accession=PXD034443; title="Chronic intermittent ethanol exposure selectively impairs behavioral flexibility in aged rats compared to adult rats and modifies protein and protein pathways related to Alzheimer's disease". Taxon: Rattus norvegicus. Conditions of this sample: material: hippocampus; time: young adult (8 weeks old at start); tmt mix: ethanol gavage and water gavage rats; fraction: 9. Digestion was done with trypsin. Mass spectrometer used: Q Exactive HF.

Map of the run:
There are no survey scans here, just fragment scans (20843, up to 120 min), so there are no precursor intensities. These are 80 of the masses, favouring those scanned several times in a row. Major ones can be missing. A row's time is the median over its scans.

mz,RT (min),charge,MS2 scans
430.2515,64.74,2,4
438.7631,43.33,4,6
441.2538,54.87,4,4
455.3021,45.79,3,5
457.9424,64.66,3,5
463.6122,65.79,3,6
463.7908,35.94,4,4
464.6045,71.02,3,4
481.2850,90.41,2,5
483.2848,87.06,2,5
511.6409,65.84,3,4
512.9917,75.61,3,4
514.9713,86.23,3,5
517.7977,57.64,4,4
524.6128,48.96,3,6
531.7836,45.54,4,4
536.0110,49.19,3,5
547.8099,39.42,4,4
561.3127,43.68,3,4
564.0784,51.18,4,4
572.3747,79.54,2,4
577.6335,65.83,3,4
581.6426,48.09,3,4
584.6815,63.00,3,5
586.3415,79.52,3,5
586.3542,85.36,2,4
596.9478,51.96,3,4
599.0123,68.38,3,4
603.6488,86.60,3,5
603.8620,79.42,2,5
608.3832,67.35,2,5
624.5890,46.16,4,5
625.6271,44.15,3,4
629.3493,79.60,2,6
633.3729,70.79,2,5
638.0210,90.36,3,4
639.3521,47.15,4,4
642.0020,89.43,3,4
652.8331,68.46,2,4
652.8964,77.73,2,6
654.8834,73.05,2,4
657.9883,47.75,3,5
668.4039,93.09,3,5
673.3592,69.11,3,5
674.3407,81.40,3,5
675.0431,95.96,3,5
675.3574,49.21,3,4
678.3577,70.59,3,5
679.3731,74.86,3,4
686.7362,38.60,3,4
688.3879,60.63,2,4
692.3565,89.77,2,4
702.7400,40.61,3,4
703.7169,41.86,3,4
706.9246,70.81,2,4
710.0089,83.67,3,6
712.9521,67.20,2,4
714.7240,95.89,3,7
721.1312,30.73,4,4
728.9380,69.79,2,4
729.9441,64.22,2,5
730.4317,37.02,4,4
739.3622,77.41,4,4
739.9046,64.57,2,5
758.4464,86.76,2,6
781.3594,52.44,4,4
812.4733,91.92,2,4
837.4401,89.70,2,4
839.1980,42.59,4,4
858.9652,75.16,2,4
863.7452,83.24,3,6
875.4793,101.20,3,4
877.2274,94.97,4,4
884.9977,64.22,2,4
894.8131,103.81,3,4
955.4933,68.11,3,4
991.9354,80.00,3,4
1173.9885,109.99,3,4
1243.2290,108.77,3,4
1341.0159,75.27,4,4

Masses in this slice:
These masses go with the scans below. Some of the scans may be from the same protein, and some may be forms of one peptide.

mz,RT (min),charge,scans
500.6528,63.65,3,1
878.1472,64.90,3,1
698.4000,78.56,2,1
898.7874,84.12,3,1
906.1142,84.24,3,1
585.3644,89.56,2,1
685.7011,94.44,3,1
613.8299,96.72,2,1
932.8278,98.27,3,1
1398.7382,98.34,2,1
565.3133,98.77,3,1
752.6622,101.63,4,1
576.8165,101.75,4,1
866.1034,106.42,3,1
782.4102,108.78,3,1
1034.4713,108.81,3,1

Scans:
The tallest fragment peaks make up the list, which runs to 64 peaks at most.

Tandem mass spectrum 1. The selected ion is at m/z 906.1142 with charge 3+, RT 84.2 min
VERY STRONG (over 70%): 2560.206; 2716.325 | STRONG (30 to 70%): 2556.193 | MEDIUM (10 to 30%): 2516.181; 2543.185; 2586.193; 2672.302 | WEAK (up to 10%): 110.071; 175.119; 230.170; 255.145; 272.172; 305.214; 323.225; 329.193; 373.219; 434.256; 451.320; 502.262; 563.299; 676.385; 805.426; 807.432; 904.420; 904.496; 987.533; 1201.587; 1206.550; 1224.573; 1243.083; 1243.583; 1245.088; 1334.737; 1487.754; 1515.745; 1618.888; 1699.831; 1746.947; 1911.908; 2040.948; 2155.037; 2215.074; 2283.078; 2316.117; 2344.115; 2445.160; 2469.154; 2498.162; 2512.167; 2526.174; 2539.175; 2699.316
Candidate: unassigned

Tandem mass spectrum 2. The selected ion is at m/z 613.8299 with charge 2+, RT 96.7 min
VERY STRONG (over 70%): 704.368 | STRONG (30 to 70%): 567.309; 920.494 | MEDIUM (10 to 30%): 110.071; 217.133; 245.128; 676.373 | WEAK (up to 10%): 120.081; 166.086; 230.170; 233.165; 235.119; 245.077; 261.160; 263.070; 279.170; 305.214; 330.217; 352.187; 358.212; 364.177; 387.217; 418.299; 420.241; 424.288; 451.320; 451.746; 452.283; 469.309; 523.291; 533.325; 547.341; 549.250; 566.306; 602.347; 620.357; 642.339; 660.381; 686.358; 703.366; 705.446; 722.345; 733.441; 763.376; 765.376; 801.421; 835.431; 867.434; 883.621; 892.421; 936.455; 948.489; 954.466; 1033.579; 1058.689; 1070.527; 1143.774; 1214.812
Candidate: [TMTpro]-FDHPFIF (98%)
Source protein: Alpha-1-antiproteinase (Serpina1, P17475)
Fragment ions:
166.086	y1+ +F
279.170	y2+ +I
523.291	y4+ +PF
452.283	b1+ +[TMTpro]-F
567.309	b2+ +D
704.368	b3+ +H
801.421	b4+ +P
948.489	b5+ +F
261.160	y2-H2O+
686.358	b3-H2O+
424.288	a1+
676.373	a3+
920.494	a5+
217.133	int. PF-CO
235.119	int. HP
245.128	int. PF
358.212	int. PFI
110.071	H immonium
120.081	F immonium
305.214	cleaved tag

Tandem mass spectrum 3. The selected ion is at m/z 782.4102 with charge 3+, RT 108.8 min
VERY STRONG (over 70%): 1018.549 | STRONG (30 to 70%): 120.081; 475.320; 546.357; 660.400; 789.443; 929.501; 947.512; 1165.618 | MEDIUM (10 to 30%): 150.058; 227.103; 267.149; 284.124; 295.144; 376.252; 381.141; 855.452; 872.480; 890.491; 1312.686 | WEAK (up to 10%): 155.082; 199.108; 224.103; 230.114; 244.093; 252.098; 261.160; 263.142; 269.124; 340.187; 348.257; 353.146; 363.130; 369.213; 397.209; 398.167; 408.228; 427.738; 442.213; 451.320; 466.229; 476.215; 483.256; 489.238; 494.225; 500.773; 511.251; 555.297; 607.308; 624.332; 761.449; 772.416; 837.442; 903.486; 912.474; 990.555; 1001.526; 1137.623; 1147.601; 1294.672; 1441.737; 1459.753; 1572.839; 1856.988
Candidate: [TMTpro]-AVANETGAFFFLINGPEIM (99%)
Source protein: Transitional endoplasmic reticulum ATPase (Vcp, P46462)
Fragment ions:
150.058	y1+ +M
263.142	y2+ +I
489.238	y4+ +PE
376.252	b1+ +[TMTpro]-A
475.320	b2+ +V
546.357	b3+ +A
660.400	b4+ +N
789.443	b5+ +E
890.491	b6+ +T
947.512	b7+ +G
1018.549	b8+ +A
1165.618	b9+ +F
1312.686	b10+ +F
1459.753	b11+ +F
1572.839	b12+ +L
1856.988	b15+ +ING
772.416	b5-NH3+
872.480	b6-H2O+
929.501	b7-H2O+
1001.526	b8-NH3+
1147.601	b9-H2O+
1294.672	b10-H2O+
1441.737	b11-H2O+
348.257	a1+
761.449	a5+
990.555	a8+
1137.623	a9+
155.082	int. GP
199.108	int. PE-CO
227.103	int. PE
230.114	int. TGA
244.093	int. NE
261.160	int. FL
267.149	int. FF-CO
269.124	int. NGP
284.124	int. GPE
295.144	int. FF
340.187	int. PEI
397.209	int. GPEI
398.167	int. NGPE
408.228	int. FFL
442.213	int. FFF
555.297	int. FFFL
120.081	F immonium

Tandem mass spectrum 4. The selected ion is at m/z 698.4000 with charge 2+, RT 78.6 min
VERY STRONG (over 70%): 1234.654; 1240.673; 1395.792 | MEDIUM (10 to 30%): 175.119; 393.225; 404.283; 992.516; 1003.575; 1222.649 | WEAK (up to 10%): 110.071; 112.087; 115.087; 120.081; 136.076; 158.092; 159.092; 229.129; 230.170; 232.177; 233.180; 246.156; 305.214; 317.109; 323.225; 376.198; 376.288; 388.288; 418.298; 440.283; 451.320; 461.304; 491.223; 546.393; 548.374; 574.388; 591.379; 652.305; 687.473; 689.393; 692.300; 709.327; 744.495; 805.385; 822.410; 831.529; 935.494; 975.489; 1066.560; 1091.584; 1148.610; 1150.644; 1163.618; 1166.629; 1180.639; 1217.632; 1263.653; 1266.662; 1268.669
Candidate: [TMTpro]-VGILGSGDFAR (99%)
Source protein: Metalloreductase STEAP3 (Steap3, Q5RKL5)
Fragment ions:
175.119	y1+ +R
246.156	y2+ +A
393.225	y3+ +F
652.305	y6+ +SGD
709.327	y7+ +G
822.410	y8+ +L
935.494	y9+ +I
992.516	y10+ +G
404.283	b1+ +[TMTpro]-V
461.304	b2+ +G
574.388	b3+ +I
687.473	b4+ +L
744.495	b5+ +G
831.529	b6+ +S
1003.575	b8+ +GD
1150.644	b9+ +F
158.092	y1-NH3+
229.129	y2-NH3+
376.198	y3-NH3+
491.223	y4-NH3+
692.300	y7-NH3+
805.385	y8-NH3+
975.489	y10-NH3+
376.288	a1+
546.393	a3+
689.393	parent-H2O++
1395.792	parent+
317.109	int. GSGD
112.087	R-NH3 immonium
120.081	F immonium
305.214	cleaved tag

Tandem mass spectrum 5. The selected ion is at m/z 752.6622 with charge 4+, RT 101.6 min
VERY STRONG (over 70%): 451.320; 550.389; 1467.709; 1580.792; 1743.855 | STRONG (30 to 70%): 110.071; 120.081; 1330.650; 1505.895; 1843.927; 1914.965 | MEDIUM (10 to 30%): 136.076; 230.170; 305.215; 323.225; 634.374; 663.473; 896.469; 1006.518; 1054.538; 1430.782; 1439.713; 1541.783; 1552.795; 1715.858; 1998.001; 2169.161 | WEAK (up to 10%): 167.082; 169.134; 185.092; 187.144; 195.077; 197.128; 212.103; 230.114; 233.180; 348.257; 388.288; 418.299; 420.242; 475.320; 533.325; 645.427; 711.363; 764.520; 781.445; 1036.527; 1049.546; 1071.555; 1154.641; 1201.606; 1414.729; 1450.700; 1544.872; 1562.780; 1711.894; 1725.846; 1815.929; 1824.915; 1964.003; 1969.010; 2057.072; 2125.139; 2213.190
Candidate: [TMTpro]-DLTFDGTFEHLYVATQTTLVK[TMTpro] (99%)
Source protein: Plexin-B1 (Plxnb1, D3ZDX5)
Fragment ions:
451.320	y1+ +K[TMTpro]
550.389	y2+ +V
663.473	y3+ +L
764.520	y4+ +T
420.242	b1+ +[TMTpro]-D
533.325	b2+ +L
634.374	b3+ +T
781.445	b4+ +F
896.469	b5+ +D
1054.538	b7+ +GT
1201.606	b8+ +F
1330.650	b9+ +E
1467.709	b10+ +H
1580.792	b11+ +L
1743.855	b12+ +Y
1036.527	b7-H2O+
1562.780	b11-H2O+
1725.846	b12-H2O+
1824.915	b13-H2O+
1439.713	a10+
1552.795	a11+
1715.858	a12+
212.103	int. TQ-H2O
230.114	int. TQ
110.071	H immonium
120.081	F immonium
136.076	Y immonium
305.215	cleaved tag

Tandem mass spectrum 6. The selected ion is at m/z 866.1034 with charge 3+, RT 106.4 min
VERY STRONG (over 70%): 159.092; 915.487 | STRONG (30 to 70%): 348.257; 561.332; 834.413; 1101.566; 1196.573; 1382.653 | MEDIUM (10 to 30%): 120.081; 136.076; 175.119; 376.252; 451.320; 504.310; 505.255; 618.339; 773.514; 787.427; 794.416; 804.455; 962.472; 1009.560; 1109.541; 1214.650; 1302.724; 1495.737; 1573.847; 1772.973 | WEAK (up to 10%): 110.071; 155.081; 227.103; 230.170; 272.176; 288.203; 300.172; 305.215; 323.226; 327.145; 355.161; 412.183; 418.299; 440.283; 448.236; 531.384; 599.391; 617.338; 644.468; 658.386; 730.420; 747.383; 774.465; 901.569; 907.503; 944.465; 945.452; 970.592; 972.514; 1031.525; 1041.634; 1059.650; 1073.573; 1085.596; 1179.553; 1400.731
Candidate: [TMTpro]-AQGPEQWLWSFQSELGC[Carbamidomethyl]LR (99%)
Source protein: Plexin-B1 (Plxnb1, D3ZDX5)
Fragment ions:
175.119	y1+ +R
288.203	y2+ +L
448.236	y3+ +C[Carbamidomethyl]
505.255	y4+ +G
618.339	y5+ +L
747.383	y6+ +E
834.413	y7+ +S
962.472	y8+ +Q
1109.541	y9+ +F
1196.573	y10+ +S
1382.653	y11+ +W
1495.737	y12+ +L
376.252	b1+ +[TMTpro]-A
504.310	b2+ +Q
561.332	b3+ +G
658.386	b4+ +P
787.427	b5+ +E
915.487	b6+ +Q
1101.566	b7+ +W
1214.650	b8+ +L
1400.731	b9+ +W
944.465	y8-H2O+
945.452	y8-NH3+
1179.553	y10-NH3+
348.257	a1+
1073.573	a7+
155.081	int. GP
227.103	int. PE
272.176	int. WL-CO
300.172	int. WL
355.161	int. PEQ
412.183	int. QGPE
120.081	F immonium
159.092	W immonium
305.215	cleaved tag

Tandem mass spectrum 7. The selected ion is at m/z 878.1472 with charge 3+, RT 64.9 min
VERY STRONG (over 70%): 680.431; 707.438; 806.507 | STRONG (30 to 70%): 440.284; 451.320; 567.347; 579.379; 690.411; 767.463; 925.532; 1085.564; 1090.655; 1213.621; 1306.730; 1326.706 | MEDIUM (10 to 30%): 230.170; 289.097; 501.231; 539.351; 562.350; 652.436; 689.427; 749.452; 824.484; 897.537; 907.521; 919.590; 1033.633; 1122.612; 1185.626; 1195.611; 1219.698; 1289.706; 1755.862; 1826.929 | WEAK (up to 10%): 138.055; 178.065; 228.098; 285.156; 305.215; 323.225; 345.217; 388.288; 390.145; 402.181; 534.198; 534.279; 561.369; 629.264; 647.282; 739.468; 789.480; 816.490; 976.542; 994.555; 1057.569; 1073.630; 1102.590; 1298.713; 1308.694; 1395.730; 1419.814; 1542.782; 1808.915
Candidate: [TMTpro]-YVISGTC[Carbamidomethyl]QISEGNLVQQK[TMTpro] (99%)
Source protein: Microtubule-associated protein (Map4, A0A8I5ZRQ1)
Fragment ions:
451.320	y1+ +K[TMTpro]
579.379	y2+ +Q
707.438	y3+ +Q
806.507	y4+ +V
919.590	y5+ +L
1033.633	y6+ +N
1090.655	y7+ +G
1219.698	y8+ +E
1306.730	y9+ +S
1419.814	y10+ +I
567.347	b2+ +[TMTpro]-YV
680.431	b3+ +I
767.463	b4+ +S
824.484	b5+ +G
925.532	b6+ +T
1085.564	b7+ +C[Carbamidomethyl]
1213.621	b8+ +Q
1326.706	b9+ +I
1542.782	b11+ +SE
1826.929	b14+ +GNL
561.369	y2-H2O+
562.350	y2-NH3+
689.427	y3-H2O+
690.411	y3-NH3+
789.480	y4-NH3+
1073.630	y7-NH3+
1289.706	y9-NH3+
749.452	b4-H2O+
907.521	b6-H2O+
1195.611	b8-H2O+
1308.694	b9-H2O+
1395.730	b10-H2O+
440.284	a1+
539.351	a2+
652.436	a3+
739.468	a4+
897.537	a6+
1057.569	a7+
1185.626	a8+
1298.713	a9+
285.156	int. GNL
289.097	int. C[Carbamidomethyl]Q
390.145	int. TC[Carbamidomethyl]Q
402.181	int. C[Carbamidomethyl]QI
305.215	cleaved tag

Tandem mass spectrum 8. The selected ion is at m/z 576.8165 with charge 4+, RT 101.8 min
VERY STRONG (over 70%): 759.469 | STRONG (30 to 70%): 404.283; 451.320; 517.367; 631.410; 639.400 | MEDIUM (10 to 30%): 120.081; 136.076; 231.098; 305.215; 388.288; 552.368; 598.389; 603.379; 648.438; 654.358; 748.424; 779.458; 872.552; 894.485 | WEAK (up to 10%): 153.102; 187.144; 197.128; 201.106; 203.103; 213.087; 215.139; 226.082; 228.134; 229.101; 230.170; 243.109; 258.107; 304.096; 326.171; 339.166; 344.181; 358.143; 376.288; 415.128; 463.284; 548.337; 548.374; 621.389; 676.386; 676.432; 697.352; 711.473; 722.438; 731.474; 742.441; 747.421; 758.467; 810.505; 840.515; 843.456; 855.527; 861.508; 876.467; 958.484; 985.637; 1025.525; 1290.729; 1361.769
Candidate: [TMTpro]-VINQILTEMDGM[Oxidation]STK[TMTpro] (98%)
Source protein: Transitional endoplasmic reticulum ATPase (Vcp, P46462)
Fragment ions:
451.320	y1+ +K[TMTpro]
552.368	y2+ +T
639.400	y3+ +S
843.456	y5+ +GM[Oxidation]
958.484	y6+ +D
404.283	b1+ +[TMTpro]-V
517.367	b2+ +I
631.410	b3+ +N
759.469	b4+ +Q
872.552	b5+ +I
985.637	b6+ +L
621.389	y3-H2O+
722.438	y4-CH4SO+
779.458	y5-CH4SO+
894.485	y6-CH4SO+
1025.525	y7-CH4SO+
742.441	b4-NH3+
855.527	b5-NH3+
376.288	a1+
731.474	a4+
187.144	int. LT-CO
197.128	int. LT-H2O
203.103	int. TE-CO
213.087	int. TE-H2O
215.139	int. LT
228.134	int. IN
231.098	int. TE
243.109	int. NQ
304.096	int. MDG
326.171	int. LTE-H2O
344.181	int. LTE
305.215	cleaved tag

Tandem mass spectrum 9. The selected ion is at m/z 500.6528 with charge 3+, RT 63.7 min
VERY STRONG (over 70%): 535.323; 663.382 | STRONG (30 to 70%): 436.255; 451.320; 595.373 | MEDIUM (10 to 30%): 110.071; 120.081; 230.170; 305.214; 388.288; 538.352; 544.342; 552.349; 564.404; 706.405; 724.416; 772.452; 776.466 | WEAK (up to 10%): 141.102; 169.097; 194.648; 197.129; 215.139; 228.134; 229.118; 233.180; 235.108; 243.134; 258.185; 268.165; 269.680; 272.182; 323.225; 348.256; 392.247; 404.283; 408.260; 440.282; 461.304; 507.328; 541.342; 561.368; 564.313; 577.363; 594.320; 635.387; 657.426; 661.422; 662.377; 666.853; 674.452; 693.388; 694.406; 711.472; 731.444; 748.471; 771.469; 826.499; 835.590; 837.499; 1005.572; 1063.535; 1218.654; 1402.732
Candidate: QK[TMTpro]LDFLK[TMTpro] (99%)
Source protein: Transmembrane 9 superfamily member 2 (Tm9sf2, Q66HG5)
Fragment ions:
451.320	y1+ +K[TMTpro]
564.404	y2+ +L
711.472	y3+ +F
826.499	y4+ +D
561.368	b2+ +QK[TMTpro]
674.452	b3+ +L
544.342	b2-NH3+
272.182	b2-H2O++
657.426	b3-NH3+
771.469	b4-H2O+
772.452	b4-NH3+
661.422	int. K[TMTpro]LD
120.081	F immonium
305.214	cleaved tag

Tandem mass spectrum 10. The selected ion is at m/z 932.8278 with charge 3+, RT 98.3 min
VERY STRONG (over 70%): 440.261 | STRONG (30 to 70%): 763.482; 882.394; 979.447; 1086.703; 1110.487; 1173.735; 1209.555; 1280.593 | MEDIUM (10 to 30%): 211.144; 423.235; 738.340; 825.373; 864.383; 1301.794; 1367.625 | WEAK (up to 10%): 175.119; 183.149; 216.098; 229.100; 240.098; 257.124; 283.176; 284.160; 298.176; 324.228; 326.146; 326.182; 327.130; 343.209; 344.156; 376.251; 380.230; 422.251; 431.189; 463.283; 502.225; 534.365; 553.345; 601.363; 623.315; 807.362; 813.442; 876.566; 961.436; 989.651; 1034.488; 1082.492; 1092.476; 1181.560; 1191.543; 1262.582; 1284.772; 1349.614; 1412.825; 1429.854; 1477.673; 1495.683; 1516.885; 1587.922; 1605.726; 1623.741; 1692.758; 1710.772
Candidate: [TMTpro]-ASC[Carbamidomethyl]DSGPMVASQQSPLLPLIPPAR (99%)
Source protein: Plexin-B1 (Plxnb1, D3ZDX5)
Fragment ions:
175.119	y1+ +R
343.209	y3+ +PA
440.261	y4+ +P
553.345	y5+ +I
763.482	y7+ +PL
876.566	y8+ +L
989.651	y9+ +L
1086.703	y10+ +P
1173.735	y11+ +S
1301.794	y12+ +Q
1429.854	y13+ +Q
1516.885	y14+ +S
1587.922	y15+ +A
376.251	b1+ +[TMTpro]-A
463.283	b2+ +S
623.315	b3+ +C[Carbamidomethyl]
738.340	b4+ +D
825.373	b5+ +S
882.394	b6+ +G
979.447	b7+ +P
1110.487	b8+ +M
1209.555	b9+ +V
1280.593	b10+ +A
1367.625	b11+ +S
1495.683	b12+ +Q
1623.741	b13+ +Q
1710.772	b14+ +S
326.182	y3-NH3+
422.251	y4-H2O+
423.235	y4-NH3+
1284.772	y12-NH3+
1412.825	y13-NH3+
807.362	b5-H2O+
864.383	b6-H2O+
961.436	b7-H2O+
1092.476	b8-H2O+
1191.543	b9-H2O+
1262.582	b10-H2O+
1349.614	b11-H2O+
1477.673	b12-H2O+
1605.726	b13-H2O+
1692.758	b14-H2O+
1082.492	a8+
1181.560	a9+
183.149	int. PL-CO
211.144	int. PL
216.098	int. SQ
229.100	int. PM
257.124	int. QQ
298.176	int. SPL
324.228	int. PLL
326.146	int. SQQ-H2O
344.156	int. SQQ
431.189	int. SQQS
534.365	int. PLLPL

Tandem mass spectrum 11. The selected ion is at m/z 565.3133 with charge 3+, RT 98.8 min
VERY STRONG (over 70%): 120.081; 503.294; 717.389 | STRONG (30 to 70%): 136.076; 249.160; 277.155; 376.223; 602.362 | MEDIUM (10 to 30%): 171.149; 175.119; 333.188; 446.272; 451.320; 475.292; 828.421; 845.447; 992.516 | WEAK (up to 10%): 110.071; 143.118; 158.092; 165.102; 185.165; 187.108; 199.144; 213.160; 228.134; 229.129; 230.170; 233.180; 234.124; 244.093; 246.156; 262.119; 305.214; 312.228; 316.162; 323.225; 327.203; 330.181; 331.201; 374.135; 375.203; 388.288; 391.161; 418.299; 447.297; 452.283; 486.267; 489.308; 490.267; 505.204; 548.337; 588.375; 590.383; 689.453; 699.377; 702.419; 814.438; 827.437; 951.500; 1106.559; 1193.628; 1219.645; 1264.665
Candidate: none found

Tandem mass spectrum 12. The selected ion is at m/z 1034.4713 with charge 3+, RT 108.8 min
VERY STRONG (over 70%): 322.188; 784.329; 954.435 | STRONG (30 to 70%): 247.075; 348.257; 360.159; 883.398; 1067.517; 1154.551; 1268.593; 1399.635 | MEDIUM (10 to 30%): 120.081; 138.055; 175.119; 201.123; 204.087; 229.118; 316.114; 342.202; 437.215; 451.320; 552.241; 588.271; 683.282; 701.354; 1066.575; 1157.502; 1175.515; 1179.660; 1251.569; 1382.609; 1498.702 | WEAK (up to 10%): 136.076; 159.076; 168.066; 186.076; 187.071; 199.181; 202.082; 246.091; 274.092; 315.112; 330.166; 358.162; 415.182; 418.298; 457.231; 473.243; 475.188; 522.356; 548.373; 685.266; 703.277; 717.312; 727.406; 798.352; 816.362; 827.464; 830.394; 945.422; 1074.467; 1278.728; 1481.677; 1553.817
Candidate: MDLIDLEDETIDAEVMNSLAVTMDDFR (99%)
Source protein: Transitional endoplasmic reticulum ATPase (Vcp, P46462)
Fragment ions:
175.119	y1+ +R
322.188	y2+ +F
437.215	y3+ +D
552.241	y4+ +D
683.282	y5+ +M
784.329	y6+ +T
883.398	y7+ +V
954.435	y8+ +A
1067.517	y9+ +L
1154.551	y10+ +S
1268.593	y11+ +N
1399.635	y12+ +M
1498.702	y13+ +V
247.075	b2+ +MD
360.159	b3+ +L
473.243	b4+ +I
588.271	b5+ +D
701.354	b6+ +L
830.394	b7+ +E
945.422	b8+ +D
1074.467	b9+ +E
1175.515	b10+ +T
1251.569	y11-NH3+
1382.609	y12-NH3+
1481.677	y13-NH3+
1157.502	b10-H2O+
159.076	int. DA-CO
187.071	int. DA
201.123	int. SL
202.082	int. NS
229.118	int. DL
246.091	int. MN
316.114	int. DAE
330.166	int. TID
342.202	int. DLI
358.162	int. DLE
415.182	int. DAEV
457.231	int. DLID
120.081	F immonium

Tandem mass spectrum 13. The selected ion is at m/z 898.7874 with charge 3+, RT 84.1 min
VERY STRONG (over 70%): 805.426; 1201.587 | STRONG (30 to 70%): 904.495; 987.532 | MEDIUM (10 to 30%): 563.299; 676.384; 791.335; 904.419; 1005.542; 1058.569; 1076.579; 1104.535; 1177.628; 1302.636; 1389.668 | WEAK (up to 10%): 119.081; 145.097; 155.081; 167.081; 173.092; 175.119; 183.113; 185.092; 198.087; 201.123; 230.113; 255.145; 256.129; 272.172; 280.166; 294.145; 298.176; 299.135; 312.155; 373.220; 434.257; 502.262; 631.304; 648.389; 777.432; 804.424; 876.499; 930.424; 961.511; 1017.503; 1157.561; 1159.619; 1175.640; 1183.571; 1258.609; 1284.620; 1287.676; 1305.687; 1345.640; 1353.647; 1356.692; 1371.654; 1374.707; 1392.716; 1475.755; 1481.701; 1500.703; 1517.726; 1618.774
Candidate: [TMTpro]-EEIEVTATQSTPSLLC[Carbamidomethyl]EETPR (99%)
Source protein: Microtubule-associated protein (Map4, A0A8I5ZRQ1)
Fragment ions:
175.119	y1+ +R
272.172	y2+ +P
373.220	y3+ +T
502.262	y4+ +E
631.304	y5+ +E
791.335	y6+ +C[Carbamidomethyl]
904.419	y7+ +L
1017.503	y8+ +L
1104.535	y9+ +S
1201.587	y10+ +P
1302.636	y11+ +T
1389.668	y12+ +S
1517.726	y13+ +Q
1618.774	y14+ +T
434.257	b1+ +[TMTpro]-E
563.299	b2+ +E
676.384	b3+ +I
805.426	b4+ +E
904.495	b5+ +V
1005.542	b6+ +T
1076.579	b7+ +A
1177.628	b8+ +T
1305.687	b9+ +Q
1392.716	b10+ +S
255.145	y2-NH3+
1183.571	y10-H2O+
1284.620	y11-H2O+
1371.654	y12-H2O+
1500.703	y13-NH3+
987.532	b6-H2O+
1058.569	b7-H2O+
1159.619	b8-H2O+
1287.676	b9-H2O+
1374.707	b10-H2O+
1475.755	b11-H2O+
648.389	a3+
777.432	a4+
876.499	a5+
145.097	int. TA-CO
155.081	int. TA-H2O
167.081	int. PS-H2O
173.092	int. TA
183.113	int. VT-H2O
185.092	int. PS
201.123	int. VT
230.113	int. TQ
280.166	int. PSL-H2O
298.176	int. PSL

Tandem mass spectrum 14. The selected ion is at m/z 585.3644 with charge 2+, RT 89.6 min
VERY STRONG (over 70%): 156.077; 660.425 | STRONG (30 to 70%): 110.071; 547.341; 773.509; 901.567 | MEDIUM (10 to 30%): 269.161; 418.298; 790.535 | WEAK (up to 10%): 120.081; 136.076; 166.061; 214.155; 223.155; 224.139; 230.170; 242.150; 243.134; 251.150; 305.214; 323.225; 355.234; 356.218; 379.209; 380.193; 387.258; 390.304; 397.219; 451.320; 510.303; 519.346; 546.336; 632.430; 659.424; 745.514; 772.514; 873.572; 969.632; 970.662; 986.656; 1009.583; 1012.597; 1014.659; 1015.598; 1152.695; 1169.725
Candidate: [TMTpro]-LEILQIH (99%)
Source protein: Transitional endoplasmic reticulum ATPase (Vcp, P46462)
Fragment ions:
156.077	y1+ +H
269.161	y2+ +I
397.219	y3+ +Q
510.303	y4+ +L
418.298	b1+ +[TMTpro]-L
547.341	b2+ +E
660.425	b3+ +I
773.509	b4+ +L
901.567	b5+ +Q
1014.659	b6+ +I
251.150	y2-H2O+
379.209	y3-H2O+
380.193	y3-NH3+
390.304	a1+
519.346	a2+
632.430	a3+
745.514	a4+
873.572	a5+
986.656	a6+
1169.725	parent+
214.155	int. LQ-CO
242.150	int. LQ
243.134	int. EI
355.234	int. ILQ
356.218	int. EIL
110.071	H immonium
305.214	cleaved tag

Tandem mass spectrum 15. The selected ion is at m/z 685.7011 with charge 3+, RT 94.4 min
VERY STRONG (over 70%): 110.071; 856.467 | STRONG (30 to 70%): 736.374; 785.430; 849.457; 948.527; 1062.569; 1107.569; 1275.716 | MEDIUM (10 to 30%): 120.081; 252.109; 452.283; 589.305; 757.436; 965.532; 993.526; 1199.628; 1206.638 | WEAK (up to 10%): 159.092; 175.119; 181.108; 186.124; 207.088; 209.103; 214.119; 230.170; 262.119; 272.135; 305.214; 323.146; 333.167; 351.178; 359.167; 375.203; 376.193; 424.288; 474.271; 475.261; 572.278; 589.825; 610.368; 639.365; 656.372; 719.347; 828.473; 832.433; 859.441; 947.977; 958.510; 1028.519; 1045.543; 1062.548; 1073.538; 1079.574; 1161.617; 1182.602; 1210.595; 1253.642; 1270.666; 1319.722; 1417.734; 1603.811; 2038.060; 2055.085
Candidate: [TMTpro]-FWFAHNVLFNVSNR (99%)
Source protein: ubiquitinyl hydrolase 1 (Usp9x, A0A0G2K2C7)
Fragment ions:
175.119	y1+ +R
376.193	y3+ +SN
475.261	y4+ +V
589.305	y5+ +N
736.374	y6+ +F
849.457	y7+ +L
948.527	y8+ +V
1062.569	y9+ +N
1199.628	y10+ +H
1270.666	y11+ +A
1417.734	y12+ +F
1603.811	y13+ +W
452.283	b1+ +[TMTpro]-F
785.430	b3+ +WF
856.467	b4+ +A
993.526	b5+ +H
1107.569	b6+ +N
1206.638	b7+ +V
1319.722	b8+ +L
272.135	y2-NH3+
359.167	y3-NH3+
572.278	y5-NH3+
719.347	y6-NH3+
832.433	y7-NH3+
1045.543	y9-NH3+
1182.602	y10-NH3+
1253.642	y11-NH3+
424.288	a1+
610.368	a2+
757.436	a3+
828.473	a4+
965.532	a5+
1079.574	a6+
2055.085	parent+
181.108	int. AH-CO
186.124	int. NV-CO
209.103	int. AH
214.119	int. NV
252.109	int. HN
262.119	int. FN
323.146	int. AHN
351.178	int. HNV
375.203	int. LFN
474.271	int. NVLF
110.071	H immonium
120.081	F immonium
159.092	W immonium
305.214	cleaved tag

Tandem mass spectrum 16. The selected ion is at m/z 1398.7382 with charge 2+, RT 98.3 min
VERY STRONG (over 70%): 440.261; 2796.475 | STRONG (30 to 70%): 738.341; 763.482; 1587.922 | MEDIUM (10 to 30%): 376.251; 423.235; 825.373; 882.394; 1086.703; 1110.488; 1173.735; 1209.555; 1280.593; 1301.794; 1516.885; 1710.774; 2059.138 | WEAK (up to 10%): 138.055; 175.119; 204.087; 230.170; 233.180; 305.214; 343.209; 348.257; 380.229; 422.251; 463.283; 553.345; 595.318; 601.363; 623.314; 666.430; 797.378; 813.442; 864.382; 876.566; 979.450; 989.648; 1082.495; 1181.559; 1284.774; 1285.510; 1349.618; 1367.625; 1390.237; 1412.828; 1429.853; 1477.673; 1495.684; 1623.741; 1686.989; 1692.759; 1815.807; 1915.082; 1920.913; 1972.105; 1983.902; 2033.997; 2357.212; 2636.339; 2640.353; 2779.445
The same neutral mass as scan 10, at another charge and at about the same time. The peaks in common include that scan's y8+, y9+, y10+, y11+, y12+, y13+, y14+ and y15+.
Candidate: [TMTpro]-ASC[Carbamidomethyl]DSGPMVASQQSPLLPLIPPAR (99%)
Source protein: Plexin-B1 (Plxnb1, D3ZDX5)
Fragment ions:
175.119	y1+ +R
343.209	y3+ +PA
440.261	y4+ +P
553.345	y5+ +I
666.430	y6+ +L
763.482	y7+ +P
876.566	y8+ +L
989.648	y9+ +L
1086.703	y10+ +P
1173.735	y11+ +S
1301.794	y12+ +Q
1429.853	y13+ +Q
1516.885	y14+ +S
1587.922	y15+ +A
1686.989	y16+ +V
1915.082	y18+ +PM
1972.105	y19+ +G
2059.138	y20+ +S
376.251	b1+ +[TMTpro]-A
463.283	b2+ +S
623.314	b3+ +C[Carbamidomethyl]
738.341	b4+ +D
825.373	b5+ +S
882.394	b6+ +G
979.450	b7+ +P
1110.488	b8+ +M
1209.555	b9+ +V
1280.593	b10+ +A
1367.625	b11+ +S
1495.684	b12+ +Q
1623.741	b13+ +Q
1710.774	b14+ +S
1920.913	b16+ +PL
2033.997	b17+ +L
2357.212	b20+ +PLI
422.251	y4-H2O+
423.235	y4-NH3+
1284.774	y12-NH3+
1412.828	y13-NH3+
864.382	b6-H2O+
1349.618	b11-H2O+
1477.673	b12-H2O+
1692.759	b14-H2O+
348.257	a1+
595.318	a3+
797.378	a5+
1082.495	a8+
1181.559	a9+
1390.237	parent-NH3++
2796.475	parent+
305.214	cleaved tag
Looks chimeric with: [TMTpro]-APGAPDPAPGGWGWGWAGGGGWAGGSR (2+), giving b4+ 601.363, b6+ 813.442, y19+ 1815.807, y21+ 1983.902

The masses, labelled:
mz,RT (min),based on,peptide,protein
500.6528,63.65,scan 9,QK[TMTpro]LDFLK[TMTpro],Tm9sf2
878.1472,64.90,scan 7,[TMTpro]-YVISGTC[Carbamidomethyl]QISEGNLVQQK[TMTpro],Map4
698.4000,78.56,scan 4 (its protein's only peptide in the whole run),[TMTpro]-VGILGSGDFAR,Steap3 (rests on one peptide)
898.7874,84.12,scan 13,[TMTpro]-EEIEVTATQSTPSLLC[Carbamidomethyl]EETPR,Map4
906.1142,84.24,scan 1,unassigned,-
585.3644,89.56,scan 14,[TMTpro]-LEILQIH,Vcp
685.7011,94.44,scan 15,[TMTpro]-FWFAHNVLFNVSNR,Usp9x
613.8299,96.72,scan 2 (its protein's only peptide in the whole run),[TMTpro]-FDHPFIF,Serpina1 (rests on one peptide)
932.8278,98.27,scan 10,[TMTpro]-ASC[Carbamidomethyl]DSGPMVASQQSPLLPLIPPAR,Plxnb1
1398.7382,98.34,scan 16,[TMTpro]-ASC[Carbamidomethyl]DSGPMVASQQSPLLPLIPPAR,Plxnb1
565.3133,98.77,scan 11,unassigned,-
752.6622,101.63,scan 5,[TMTpro]-DLTFDGTFEHLYVATQTTLVK[TMTpro],Plxnb1
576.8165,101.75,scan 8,[TMTpro]-VINQILTEMDGM[Oxidation]STK[TMTpro],Vcp
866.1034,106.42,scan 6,[TMTpro]-AQGPEQWLWSFQSELGC[Carbamidomethyl]LR,Plxnb1
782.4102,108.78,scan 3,[TMTpro]-AVANETGAFFFLINGPEIM,Vcp
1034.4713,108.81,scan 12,MDLIDLEDETIDAEVMNSLAVTMDDFR,Vcp

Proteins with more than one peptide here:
- Scans 3, 8, 12 and 14: 4 peptides of Transitional endoplasmic reticulum ATPase (Vcp, P46462). These scans cover residues 257-275, 378-384, 427-453 and 600-614 of its 806 residues.
- Scans 5, 6, 10 and 16: 3 peptides of Plexin-B1 (Plxnb1, D3ZDX5). These scans cover residues 456-476, 517-535 and 664-687 of its 2121 residues.
- Scans 7 and 13: 2 peptides of Microtubule-associated protein (Map4, A0A8I5ZRQ1). These scans cover residues 112-129 and 469-489 of its 904 residues.